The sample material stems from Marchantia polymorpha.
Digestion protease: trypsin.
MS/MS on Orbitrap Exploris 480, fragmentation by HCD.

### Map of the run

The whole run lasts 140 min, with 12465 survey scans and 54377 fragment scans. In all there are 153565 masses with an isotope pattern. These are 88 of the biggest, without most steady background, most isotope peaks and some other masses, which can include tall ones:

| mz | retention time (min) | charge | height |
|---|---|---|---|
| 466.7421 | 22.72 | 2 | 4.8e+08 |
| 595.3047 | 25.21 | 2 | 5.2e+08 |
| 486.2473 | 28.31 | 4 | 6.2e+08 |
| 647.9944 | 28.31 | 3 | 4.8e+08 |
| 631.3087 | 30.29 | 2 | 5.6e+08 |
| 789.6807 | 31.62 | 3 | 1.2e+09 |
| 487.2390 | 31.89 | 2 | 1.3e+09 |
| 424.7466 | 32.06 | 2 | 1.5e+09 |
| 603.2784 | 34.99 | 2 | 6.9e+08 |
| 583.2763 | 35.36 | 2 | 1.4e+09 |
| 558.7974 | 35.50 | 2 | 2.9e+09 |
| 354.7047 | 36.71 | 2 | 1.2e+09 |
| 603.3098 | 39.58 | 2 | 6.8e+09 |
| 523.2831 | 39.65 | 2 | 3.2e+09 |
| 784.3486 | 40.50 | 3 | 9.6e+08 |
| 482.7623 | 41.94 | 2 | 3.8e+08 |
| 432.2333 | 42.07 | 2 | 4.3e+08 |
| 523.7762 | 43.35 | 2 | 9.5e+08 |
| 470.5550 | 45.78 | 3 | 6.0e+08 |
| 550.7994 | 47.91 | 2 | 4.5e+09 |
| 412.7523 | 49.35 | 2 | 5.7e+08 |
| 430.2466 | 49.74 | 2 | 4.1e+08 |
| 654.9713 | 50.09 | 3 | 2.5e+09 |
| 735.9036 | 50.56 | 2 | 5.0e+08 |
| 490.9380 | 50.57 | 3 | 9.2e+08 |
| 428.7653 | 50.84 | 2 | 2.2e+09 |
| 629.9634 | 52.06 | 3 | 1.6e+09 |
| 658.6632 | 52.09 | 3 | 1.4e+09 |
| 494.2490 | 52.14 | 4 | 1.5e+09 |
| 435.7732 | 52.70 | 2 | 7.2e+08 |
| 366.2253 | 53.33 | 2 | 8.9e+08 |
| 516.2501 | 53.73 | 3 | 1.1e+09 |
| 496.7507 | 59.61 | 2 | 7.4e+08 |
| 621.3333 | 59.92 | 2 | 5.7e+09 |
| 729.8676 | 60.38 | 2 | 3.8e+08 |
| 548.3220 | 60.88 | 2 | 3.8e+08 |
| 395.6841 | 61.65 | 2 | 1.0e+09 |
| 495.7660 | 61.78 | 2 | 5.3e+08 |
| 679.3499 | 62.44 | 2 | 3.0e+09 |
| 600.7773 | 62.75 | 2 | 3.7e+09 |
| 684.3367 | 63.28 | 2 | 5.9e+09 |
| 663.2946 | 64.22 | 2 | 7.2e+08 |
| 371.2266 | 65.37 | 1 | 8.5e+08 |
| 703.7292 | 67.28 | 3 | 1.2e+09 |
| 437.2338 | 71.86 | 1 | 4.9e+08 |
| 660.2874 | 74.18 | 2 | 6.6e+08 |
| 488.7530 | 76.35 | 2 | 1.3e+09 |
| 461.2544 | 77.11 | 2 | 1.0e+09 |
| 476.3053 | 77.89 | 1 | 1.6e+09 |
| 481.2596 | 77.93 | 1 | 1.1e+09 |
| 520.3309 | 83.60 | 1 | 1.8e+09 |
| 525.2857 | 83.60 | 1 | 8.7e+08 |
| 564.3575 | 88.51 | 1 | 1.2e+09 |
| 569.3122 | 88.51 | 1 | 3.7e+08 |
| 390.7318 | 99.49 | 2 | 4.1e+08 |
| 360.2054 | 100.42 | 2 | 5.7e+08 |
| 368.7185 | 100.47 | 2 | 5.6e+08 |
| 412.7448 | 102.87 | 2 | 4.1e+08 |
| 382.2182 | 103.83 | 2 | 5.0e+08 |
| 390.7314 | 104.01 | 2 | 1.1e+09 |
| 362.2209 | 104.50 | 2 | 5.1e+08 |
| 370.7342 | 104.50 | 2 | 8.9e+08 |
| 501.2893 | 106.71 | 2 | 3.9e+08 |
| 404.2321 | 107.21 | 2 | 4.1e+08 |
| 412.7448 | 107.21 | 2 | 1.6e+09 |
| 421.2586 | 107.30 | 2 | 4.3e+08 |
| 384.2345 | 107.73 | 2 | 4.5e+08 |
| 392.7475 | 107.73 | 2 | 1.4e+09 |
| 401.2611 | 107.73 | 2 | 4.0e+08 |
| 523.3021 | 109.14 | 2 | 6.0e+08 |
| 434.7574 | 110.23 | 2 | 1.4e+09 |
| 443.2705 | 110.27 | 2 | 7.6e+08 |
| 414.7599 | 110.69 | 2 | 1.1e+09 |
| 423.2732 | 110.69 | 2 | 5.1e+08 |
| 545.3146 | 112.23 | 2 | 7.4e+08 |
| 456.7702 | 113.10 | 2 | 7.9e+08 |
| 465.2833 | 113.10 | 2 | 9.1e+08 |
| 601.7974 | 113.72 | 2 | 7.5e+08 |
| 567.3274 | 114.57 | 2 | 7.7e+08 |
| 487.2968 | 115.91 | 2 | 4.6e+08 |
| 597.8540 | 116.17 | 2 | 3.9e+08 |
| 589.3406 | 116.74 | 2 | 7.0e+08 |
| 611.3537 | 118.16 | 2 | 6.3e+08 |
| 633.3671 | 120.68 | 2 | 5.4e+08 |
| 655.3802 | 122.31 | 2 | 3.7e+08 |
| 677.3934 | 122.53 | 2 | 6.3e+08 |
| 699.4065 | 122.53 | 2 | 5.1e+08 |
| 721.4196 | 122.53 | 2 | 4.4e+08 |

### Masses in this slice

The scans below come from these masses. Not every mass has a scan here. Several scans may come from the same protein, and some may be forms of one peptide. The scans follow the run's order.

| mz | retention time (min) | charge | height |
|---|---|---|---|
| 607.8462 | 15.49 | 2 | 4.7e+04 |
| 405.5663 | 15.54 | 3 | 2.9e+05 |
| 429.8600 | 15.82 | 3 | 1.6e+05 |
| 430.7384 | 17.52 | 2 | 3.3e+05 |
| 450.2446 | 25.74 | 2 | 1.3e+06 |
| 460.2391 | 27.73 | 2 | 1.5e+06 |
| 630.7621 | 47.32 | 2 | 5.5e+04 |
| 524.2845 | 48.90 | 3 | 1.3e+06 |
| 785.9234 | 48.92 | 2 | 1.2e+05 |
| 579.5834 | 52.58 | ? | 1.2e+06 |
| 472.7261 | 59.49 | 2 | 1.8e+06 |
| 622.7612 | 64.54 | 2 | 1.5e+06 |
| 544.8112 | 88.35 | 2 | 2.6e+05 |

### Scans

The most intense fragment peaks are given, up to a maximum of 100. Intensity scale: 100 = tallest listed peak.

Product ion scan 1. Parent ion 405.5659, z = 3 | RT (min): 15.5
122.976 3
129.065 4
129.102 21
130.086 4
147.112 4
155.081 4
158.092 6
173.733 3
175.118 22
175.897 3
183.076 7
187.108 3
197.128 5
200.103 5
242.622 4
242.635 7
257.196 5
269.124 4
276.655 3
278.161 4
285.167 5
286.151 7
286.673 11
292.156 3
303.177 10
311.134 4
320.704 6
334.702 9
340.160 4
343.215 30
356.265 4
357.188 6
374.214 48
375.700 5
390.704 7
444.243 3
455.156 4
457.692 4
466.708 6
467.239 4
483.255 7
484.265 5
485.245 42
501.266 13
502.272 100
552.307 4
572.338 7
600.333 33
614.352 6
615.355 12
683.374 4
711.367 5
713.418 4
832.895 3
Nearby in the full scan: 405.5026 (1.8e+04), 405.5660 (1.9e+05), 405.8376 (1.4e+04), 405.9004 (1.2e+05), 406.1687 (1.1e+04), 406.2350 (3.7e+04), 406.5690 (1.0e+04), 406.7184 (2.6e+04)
Peaks accounted for: 175.118 y1 +R, 303.177 y2 +Q, 374.214 y3 +A, 502.272 y4 +Q, 615.355 y5 +I, 257.196 b2 +KK, 129.102 b2^2, 501.266 b4 +ED, 600.333 b5 +V, 713.418 b6 +I, 158.092 y1-17, 285.167 y2-18, 286.151 y2-17, 357.188 y3-17, 484.265 y4-18, 485.245 y4-17, 483.255 b4-18, 242.622 b4-17^2, 292.156 b5-17^2, 572.338 a5, 200.103 internal-QA
Peptide call: KKEDVIQAQR
Probability: 99%

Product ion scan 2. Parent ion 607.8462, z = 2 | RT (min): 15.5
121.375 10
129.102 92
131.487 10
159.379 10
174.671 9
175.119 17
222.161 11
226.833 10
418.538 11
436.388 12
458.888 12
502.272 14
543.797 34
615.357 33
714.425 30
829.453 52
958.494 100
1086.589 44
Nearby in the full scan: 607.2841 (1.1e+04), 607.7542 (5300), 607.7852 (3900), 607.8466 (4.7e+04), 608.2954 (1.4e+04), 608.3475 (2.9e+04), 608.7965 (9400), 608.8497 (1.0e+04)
The same neutral mass as scan 1, in a different charge state and at about the same time. Shared peaks include scan 1's y1, y4 and y5.
Peaks accounted for: 175.119 y1 +R, 502.272 y4 +QAQ, 615.357 y5 +I, 714.425 y6 +V, 829.453 y7 +D, 958.494 y8 +E, 1086.589 y9 +K, 543.797 y9^2
Peptide call: KKEDVIQAQR
Probability: 99%

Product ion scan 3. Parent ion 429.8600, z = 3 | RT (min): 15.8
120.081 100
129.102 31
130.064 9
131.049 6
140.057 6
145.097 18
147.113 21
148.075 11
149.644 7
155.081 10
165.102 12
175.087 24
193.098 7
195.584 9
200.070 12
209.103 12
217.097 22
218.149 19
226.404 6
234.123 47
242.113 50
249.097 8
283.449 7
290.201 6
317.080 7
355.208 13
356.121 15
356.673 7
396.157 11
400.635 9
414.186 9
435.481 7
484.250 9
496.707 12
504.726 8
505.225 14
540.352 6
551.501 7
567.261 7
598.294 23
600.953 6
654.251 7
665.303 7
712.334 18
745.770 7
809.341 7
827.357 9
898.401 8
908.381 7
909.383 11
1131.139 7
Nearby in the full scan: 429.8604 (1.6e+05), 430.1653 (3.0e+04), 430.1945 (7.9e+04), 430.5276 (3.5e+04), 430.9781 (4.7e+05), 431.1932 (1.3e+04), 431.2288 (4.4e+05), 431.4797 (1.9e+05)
Peaks accounted for: 147.113 y1 +K, 218.149 y2 +A, 355.208 y3 +H, 484.250 y4 +E, 598.294 y5 +N, 712.334 y6 +N, 356.673 y6^2, 827.357 y7 +D, 414.186 y7^2, 898.401 y8 +A, 129.102 y1-18, 504.726 y9-18^2, 505.225 y9-17^2, 234.123 a2, 209.103 internal-HA, 120.081 immonium F
Peptide call: NFQADNNEHAK
Probability: 99%

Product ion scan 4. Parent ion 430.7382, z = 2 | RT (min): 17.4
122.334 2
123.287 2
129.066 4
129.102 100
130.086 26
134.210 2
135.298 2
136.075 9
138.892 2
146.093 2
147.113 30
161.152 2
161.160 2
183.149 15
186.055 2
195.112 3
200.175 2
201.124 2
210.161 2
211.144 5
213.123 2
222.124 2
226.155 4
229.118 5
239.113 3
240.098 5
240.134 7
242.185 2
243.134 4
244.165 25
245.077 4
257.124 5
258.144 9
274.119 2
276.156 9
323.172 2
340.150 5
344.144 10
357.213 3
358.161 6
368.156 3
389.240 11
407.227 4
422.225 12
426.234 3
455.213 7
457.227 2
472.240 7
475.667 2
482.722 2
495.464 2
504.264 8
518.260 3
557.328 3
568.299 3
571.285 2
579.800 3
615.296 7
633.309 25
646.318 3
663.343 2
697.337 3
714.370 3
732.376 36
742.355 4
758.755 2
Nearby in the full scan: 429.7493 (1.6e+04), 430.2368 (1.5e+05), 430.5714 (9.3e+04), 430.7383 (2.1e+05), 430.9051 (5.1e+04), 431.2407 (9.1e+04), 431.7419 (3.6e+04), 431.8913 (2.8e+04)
Peaks accounted for: 147.113 y1 +K, 276.156 y2 +E, 389.240 y3 +L, 504.264 y4 +D, 633.309 y5 +E, 732.376 y6 +V, 357.213 b3 +KVE, 472.240 b4 +D, 714.370 b6 +LE, 129.102 y1-18, 130.086 y1-17, 258.144 y2-18, 615.296 y5-18, 210.161 b2-18, 211.144 b2-17, 455.213 b4-17, 568.299 b5-17, 697.337 b6-17, 200.175 a2, 422.225 precursor-17^2, 201.124 internal-VE-28, 229.118 internal-VE, 243.134 internal-LE, 245.077 internal-ED, 340.150 internal-EDL-18, 344.144 internal-VED, 358.161 internal-EDL, 457.227 internal-VEDL
Peptide call: KVEDLEK
Probability: 99%

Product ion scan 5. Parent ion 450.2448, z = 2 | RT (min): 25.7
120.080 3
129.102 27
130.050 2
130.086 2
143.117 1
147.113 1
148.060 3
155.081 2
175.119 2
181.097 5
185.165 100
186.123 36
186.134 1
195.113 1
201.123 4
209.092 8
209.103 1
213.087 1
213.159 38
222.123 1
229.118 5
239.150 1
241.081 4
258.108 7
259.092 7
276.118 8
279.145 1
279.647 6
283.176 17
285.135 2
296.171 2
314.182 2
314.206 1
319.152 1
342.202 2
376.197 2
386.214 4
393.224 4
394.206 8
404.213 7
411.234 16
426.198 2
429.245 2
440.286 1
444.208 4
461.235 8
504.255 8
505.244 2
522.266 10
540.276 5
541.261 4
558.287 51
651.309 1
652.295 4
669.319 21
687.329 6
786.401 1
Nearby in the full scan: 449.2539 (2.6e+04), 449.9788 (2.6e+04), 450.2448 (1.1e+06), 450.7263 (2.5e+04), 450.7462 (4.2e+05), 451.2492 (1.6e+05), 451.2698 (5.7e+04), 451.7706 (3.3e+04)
Peaks accounted for: 148.060 y1 +E, 276.118 y2 +Q, 404.213 y3 +K, 461.235 y4 +G, 558.287 y5 +P, 279.647 y5^2, 687.329 y6 +E, 786.401 y7 +V, 213.159 b2 +LV, 342.202 b3 +E, 130.050 y1-18, 258.108 y2-18, 259.092 y2-17, 444.208 y4-17, 540.276 y5-18, 541.261 y5-17, 669.319 y6-18, 185.165 a2, 314.206 a3, 155.081 internal-PG, 186.123 internal-GK, 201.123 internal-VE-28, 229.118 internal-VE, 283.176 internal-PGK, 314.182 internal-GKQ, 411.234 internal-PGKQ
Peptide call: LVEPGKQE
Probability: 99%

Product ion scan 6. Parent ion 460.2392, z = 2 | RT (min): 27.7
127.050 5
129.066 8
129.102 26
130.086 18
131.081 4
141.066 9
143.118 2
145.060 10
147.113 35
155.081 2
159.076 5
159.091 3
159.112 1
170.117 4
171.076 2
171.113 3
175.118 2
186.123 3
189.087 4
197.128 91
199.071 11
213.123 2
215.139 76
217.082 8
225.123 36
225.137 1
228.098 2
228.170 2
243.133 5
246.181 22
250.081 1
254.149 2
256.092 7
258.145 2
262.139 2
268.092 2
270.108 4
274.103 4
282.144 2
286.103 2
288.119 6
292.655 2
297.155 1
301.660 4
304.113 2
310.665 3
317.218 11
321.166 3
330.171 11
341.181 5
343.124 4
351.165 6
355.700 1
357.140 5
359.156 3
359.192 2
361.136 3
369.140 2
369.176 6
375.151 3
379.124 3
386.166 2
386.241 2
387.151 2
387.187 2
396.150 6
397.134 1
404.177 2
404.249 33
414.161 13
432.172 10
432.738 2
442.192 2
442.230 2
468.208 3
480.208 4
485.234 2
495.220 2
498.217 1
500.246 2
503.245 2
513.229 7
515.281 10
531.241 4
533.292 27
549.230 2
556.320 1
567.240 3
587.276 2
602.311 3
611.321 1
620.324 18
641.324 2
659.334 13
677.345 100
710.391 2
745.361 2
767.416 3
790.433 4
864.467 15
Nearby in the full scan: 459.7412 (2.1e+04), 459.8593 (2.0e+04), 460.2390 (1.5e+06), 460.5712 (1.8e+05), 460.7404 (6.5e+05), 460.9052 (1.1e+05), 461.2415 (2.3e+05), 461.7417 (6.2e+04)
Peaks accounted for: 147.113 y1 +K, 246.181 y2 +V, 317.218 y3 +A, 404.249 y4 +S, 533.292 y5 +E, 620.324 y6 +S, 310.665 y6^2, 677.345 y7 +G, 790.433 y8 +L, 243.133 b2 +EL, 387.187 b4 +GS, 129.102 y1-18, 130.086 y1-17, 228.170 y2-18, 386.241 y4-18, 515.281 y5-18, 258.145 y5-18^2, 602.311 y6-18, 301.660 y6-18^2, 659.334 y7-18, 330.171 y7-18^2, 225.123 b2-18, 282.144 b3-18, 369.176 b4-18, 498.217 b5-18, 215.139 a2, 359.192 a4, 127.050 internal-GS-18, 131.081 internal-SA-28, 141.066 internal-SA-18, 143.118 internal-LG-28, 145.060 internal-GS, 159.076 internal-SA, 171.113 internal-LG, 189.087 internal-SE-28, 199.071 internal-SE-18, 217.082 internal-SE, 256.092 internal-GSE-18, 270.108 internal-ESA-18, 274.103 internal-GSE, 286.103 internal-SES-18, 288.119 internal-ESA, 304.113 internal-SES, 361.136 internal-GSES, 375.151 internal-SESA
Peptide call: ELGSESAVK
Probability: 99%

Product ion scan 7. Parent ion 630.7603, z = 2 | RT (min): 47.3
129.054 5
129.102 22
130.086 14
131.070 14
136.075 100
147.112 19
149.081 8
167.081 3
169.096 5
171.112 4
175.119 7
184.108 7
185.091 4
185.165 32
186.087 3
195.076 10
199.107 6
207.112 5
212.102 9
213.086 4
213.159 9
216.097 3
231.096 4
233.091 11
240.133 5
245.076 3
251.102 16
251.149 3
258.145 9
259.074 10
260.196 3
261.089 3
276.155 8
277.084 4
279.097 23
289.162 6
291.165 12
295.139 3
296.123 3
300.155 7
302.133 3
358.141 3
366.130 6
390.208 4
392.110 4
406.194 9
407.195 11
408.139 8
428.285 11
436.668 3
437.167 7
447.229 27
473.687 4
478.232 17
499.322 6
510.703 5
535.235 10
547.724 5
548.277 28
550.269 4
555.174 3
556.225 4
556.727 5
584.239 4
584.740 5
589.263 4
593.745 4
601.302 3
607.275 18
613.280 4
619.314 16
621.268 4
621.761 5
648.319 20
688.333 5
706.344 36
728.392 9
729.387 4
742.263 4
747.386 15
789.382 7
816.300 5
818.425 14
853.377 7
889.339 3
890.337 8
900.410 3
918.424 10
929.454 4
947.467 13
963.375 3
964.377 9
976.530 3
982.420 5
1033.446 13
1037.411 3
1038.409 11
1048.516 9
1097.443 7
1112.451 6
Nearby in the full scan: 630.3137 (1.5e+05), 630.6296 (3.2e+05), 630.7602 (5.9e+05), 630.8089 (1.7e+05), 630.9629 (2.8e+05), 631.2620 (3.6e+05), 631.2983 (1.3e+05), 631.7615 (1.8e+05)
Peaks accounted for: 147.112 y1 +K, 276.155 y2 +E, 407.195 y3 +M, 478.232 y4 +A, 607.275 y5 +E, 706.344 y6 +V, 853.377 y7 +M[Oxidation], 982.420 y8 +E, 1097.443 y9 +D, 279.097 b2 +YD, 408.139 b3 +E, 555.174 b4 +M[Oxidation], 129.102 y1-18, 130.086 y1-17, 258.145 y2-18, 589.263 y5-18, 295.139 y5-18^2, 688.333 y6-18, 789.382 y7-64, 918.424 y8-64, 1033.446 y9-64, 261.089 b2-18, 251.102 a2, 300.155 internal-VEA, 392.110 internal-DEM[Oxidation], 136.075 immonium Y
Peptide call: YDEM[Oxidation]VEAMEK
Probability: 99%
Probable co-eluting peptide: NPTEAVLEDGSK, 2+, precursor 630.31. Ions: 212.102 b2, 291.165 y3, 406.194 y4, 535.235 y5, 648.319 y6, 747.386 y7, 818.425 y8, 947.467 y9, 1048.516 y10

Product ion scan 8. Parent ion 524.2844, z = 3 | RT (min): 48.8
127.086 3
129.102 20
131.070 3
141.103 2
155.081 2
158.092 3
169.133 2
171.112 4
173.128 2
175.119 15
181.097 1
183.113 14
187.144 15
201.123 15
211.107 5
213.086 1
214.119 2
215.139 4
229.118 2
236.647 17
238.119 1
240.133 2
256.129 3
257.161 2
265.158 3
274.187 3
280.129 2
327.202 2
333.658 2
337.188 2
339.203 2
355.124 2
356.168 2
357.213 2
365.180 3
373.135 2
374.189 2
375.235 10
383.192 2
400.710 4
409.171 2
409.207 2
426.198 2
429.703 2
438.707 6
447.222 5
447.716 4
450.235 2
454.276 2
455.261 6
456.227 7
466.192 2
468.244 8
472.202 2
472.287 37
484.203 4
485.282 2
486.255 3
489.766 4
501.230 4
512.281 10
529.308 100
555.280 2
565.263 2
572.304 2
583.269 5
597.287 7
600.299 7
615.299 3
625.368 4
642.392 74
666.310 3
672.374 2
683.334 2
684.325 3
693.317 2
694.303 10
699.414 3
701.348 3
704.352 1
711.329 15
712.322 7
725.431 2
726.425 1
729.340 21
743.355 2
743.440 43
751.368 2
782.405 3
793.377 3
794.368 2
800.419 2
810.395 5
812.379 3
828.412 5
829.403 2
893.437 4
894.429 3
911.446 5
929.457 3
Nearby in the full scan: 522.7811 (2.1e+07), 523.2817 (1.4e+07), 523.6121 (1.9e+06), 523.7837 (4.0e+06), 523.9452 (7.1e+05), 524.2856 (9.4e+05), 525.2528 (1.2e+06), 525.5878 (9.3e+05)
Peaks accounted for: 175.119 y1 +R, 274.187 y2 +V, 375.235 y3 +T, 472.287 y4 +P, 236.647 y4^2, 529.308 y5 +G, 265.158 y5^2, 642.392 y6 +L, 743.440 y7 +T, 229.118 b2 +EV, 357.213 b3 +K, 486.255 b4 +E, 615.299 b5 +E, 729.340 b6 +N, 828.412 b7 +V, 929.457 b8 +T, 158.092 y1-17, 257.161 y2-17, 454.276 y4-18, 455.261 y4-17, 512.281 y5-17, 625.368 y6-17, 725.431 y7-18, 211.107 b2-18, 339.203 b3-18, 468.244 b4-18, 597.287 b5-18, 711.329 b6-18, 356.168 b6-18^2, 810.395 b7-18, 911.446 b8-18, 456.227 b8-18^2, 201.123 a2, 701.348 a6, 800.419 a7, 127.086 internal-GP-28, 155.081 internal-GP, 171.112 internal-LG, 187.144 internal-TL-28, 214.119 internal-NV, 215.139 internal-TL, 238.119 internal-GPT-18, 256.129 internal-GPT, 355.124 internal-EEN-18, 373.135 internal-EEN, 472.202 internal-EENV, 501.230 internal-KEEN
Peptide call: EVKEENVTLGPTVR
Probability: 99%

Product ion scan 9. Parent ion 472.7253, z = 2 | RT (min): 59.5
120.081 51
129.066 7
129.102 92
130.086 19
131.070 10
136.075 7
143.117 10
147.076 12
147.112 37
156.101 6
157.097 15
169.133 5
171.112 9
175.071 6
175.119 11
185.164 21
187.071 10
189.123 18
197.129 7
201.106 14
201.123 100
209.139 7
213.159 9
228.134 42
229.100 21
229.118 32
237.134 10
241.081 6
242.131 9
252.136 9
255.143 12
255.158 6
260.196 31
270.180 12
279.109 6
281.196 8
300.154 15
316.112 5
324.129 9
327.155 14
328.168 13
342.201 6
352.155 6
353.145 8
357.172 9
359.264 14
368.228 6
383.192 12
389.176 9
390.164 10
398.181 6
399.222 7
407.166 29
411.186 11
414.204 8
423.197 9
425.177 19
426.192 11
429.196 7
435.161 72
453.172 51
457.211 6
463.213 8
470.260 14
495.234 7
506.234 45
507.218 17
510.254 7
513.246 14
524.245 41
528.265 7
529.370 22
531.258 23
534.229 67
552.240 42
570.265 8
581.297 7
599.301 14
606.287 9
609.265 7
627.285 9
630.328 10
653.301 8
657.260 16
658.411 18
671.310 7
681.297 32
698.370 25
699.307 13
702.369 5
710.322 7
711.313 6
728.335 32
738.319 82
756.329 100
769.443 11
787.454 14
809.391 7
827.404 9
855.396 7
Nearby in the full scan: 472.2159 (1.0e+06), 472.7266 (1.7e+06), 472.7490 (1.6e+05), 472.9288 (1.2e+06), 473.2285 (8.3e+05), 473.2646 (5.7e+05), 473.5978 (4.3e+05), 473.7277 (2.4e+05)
Peaks accounted for: 189.123 y2 +VA, 187.071 b2 +EG, 316.112 b3 +E, 453.172 b4 +H, 552.240 b5 +V, 699.307 b6 +F, 756.329 b7 +G, 855.396 b8 +V, 171.112 y2-18, 228.134 y3-18, 435.161 b4-18, 534.229 b5-18, 681.297 b6-18, 738.319 b7-18, 425.177 a4, 524.245 a5, 671.310 a6, 728.335 a7, 827.404 a8, 324.129 internal-GEH, 423.197 internal-GEHV, 513.246 internal-EHVF, 120.081 immonium F
Peptide call: EGEHVFGVA
Probability: 99%

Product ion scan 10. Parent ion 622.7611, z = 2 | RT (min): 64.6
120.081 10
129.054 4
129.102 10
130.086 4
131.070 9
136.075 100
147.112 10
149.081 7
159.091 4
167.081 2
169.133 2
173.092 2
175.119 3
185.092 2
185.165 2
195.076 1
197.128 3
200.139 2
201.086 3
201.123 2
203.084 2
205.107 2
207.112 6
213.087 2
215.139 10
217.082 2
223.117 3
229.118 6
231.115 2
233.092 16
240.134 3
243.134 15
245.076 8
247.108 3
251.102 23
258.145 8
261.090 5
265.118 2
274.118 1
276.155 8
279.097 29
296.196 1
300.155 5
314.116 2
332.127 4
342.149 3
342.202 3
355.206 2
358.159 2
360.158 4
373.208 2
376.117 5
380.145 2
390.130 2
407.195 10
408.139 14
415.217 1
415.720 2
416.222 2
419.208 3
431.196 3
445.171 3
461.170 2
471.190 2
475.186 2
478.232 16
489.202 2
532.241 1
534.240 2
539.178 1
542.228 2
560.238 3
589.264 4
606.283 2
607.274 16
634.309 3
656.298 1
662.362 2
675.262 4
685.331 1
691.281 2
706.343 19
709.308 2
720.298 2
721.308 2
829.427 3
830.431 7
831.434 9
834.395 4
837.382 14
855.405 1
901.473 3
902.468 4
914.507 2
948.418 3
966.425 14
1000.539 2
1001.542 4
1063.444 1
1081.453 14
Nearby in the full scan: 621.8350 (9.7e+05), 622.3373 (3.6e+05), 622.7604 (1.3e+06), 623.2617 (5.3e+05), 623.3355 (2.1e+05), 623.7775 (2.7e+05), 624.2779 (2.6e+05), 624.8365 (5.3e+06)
Relative to scan 7, this peptide measures about 16.00 Da lighter. Shared peaks include scan 7's b2, b3, y1, y2, y3, y4, y5 and y6. Shifted by that mass: scan 7's b4 to 539.178, y7 to 837.382, y8 to 966.425, y9 to 1081.453.
Peaks accounted for: 147.112 y1 +K, 276.155 y2 +E, 407.195 y3 +M, 478.232 y4 +A, 607.274 y5 +E, 706.343 y6 +V, 837.382 y7 +M, 966.425 y8 +E, 1081.453 y9 +D, 279.097 b2 +YD, 408.139 b3 +E, 539.178 b4 +M, 129.102 y1-18, 130.086 y1-17, 258.145 y2-18, 589.264 y5-18, 948.418 y8-18, 1063.444 y9-18, 261.090 b2-18, 390.130 b3-18, 251.102 a2, 380.145 a3, 173.092 internal-EA-28, 201.086 internal-EA, 201.123 internal-VE-28, 203.084 internal-AM, 217.082 internal-DE-28, 229.118 internal-VE, 231.115 internal-MV, 245.076 internal-DE, 300.155 internal-VEA, 314.116 internal-EAM-18, 332.127 internal-EAM, 342.149 internal-EMV-18, 360.158 internal-EMV, 376.117 internal-DEM, 431.196 internal-MVEA, 461.170 internal-EAME, 475.186 internal-DEMV, 489.202 internal-EMVE, 136.075 immonium Y
Peptide call: YDEMVEAMEK
Probability: 99%

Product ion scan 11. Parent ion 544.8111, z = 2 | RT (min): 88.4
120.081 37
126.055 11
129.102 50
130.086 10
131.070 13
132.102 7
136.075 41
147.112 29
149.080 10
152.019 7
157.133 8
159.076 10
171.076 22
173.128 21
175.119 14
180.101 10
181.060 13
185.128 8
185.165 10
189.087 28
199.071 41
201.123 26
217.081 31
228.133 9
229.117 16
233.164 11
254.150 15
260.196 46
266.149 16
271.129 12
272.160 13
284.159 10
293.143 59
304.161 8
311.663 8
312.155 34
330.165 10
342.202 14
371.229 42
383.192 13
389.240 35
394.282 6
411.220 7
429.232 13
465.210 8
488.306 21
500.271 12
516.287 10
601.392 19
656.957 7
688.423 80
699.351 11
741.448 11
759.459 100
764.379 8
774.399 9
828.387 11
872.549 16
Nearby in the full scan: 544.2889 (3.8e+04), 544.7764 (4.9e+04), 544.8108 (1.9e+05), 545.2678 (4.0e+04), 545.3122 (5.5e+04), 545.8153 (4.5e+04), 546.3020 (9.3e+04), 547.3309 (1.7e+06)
Peaks accounted for: 147.112 y1 +K, 260.196 y2 +L, 389.240 y3 +E, 488.306 y4 +V, 601.392 y5 +L, 688.423 y6 +S, 759.459 y7 +A, 872.549 y8 +I, 217.081 b2 +ES, 330.165 b3 +I, 129.102 y1-18, 130.086 y1-17, 371.229 y3-18, 741.448 y7-18, 199.071 b2-18, 312.155 b3-18, 383.192 b4-18, 189.087 a2, 157.133 internal-IA-28, 159.076 internal-AS, 173.128 internal-SI-28, 185.128 internal-IA, 201.123 internal-SI, 229.117 internal-VE, 254.150 internal-SIA-18, 272.160 internal-SIA, 342.202 internal-LVE, 429.232 internal-SLVE
Peptide call: ESIASLVELK
Probability: 99%

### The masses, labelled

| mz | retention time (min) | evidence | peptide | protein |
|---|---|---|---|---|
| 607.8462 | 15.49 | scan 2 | KKEDVIQAQR | Uncharacterized protein (A0A176VC18) |
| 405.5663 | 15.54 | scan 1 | KKEDVIQAQR | Uncharacterized protein (A0A176VC18) |
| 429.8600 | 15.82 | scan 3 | NFQADNNEHAK | Uncharacterized protein (A0A176VC18) |
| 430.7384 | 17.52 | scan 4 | KVEDLEK | Obg-like ATPase 1 (A0A176VJC2) |
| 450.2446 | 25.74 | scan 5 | LVEPGKQE | NAD-dependent epimerase/dehydratase domain-containing protein (A0AAF6BI17) |
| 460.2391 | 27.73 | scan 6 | ELGSESAVK | Obg-like ATPase 1 (A0A176VJC2) |
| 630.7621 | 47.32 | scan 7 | YDEM[Oxidation]VEAMEK | 14-3-3 domain-containing protein (A0A176VJA6) |
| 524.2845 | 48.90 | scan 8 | EVKEENVTLGPTVR | 40S ribosomal protein S14 (A0A176W3G3) |
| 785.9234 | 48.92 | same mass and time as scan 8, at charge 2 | EVKEENVTLGPTVR | 40S ribosomal protein S14 (A0A176W3G3) |
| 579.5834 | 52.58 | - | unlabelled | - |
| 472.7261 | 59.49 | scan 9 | EGEHVFGVA | 40S ribosomal protein S14 (A0A176W3G3) |
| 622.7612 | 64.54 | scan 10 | YDEMVEAMEK | 14-3-3 domain-containing protein (A0A176VJA6) |
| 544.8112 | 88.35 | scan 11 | ESIASLVELK | NAD-dependent epimerase/dehydratase domain-containing protein (A0AAF6BI17) |

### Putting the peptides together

- Scans 1, 2 and 3: 2 peptides of Uncharacterized protein (AXG93_3352s1030, A0A176VC18). These scans cover residues 865-875 and 1039-1048 of its 1484 residues.
- Scans 4 and 6: 2 peptides of Obg-like ATPase 1 (AXG93_4905s1210, A0A176VJC2). These scans cover residues 1565-1571 and 1754-1762 of its 1794 residues.
- Scans 5 and 11: 2 peptides of NAD-dependent epimerase/dehydratase domain-containing protein (Mp_5g13690, A0AAF6BI17). These scans cover residues 314-331 of its 331 residues.
- Scans 8 and 9: 2 peptides of 40S ribosomal protein S14 (AXG93_3310s1150, A0A176W3G3). These scans cover residues 9-31 of its 151 residues.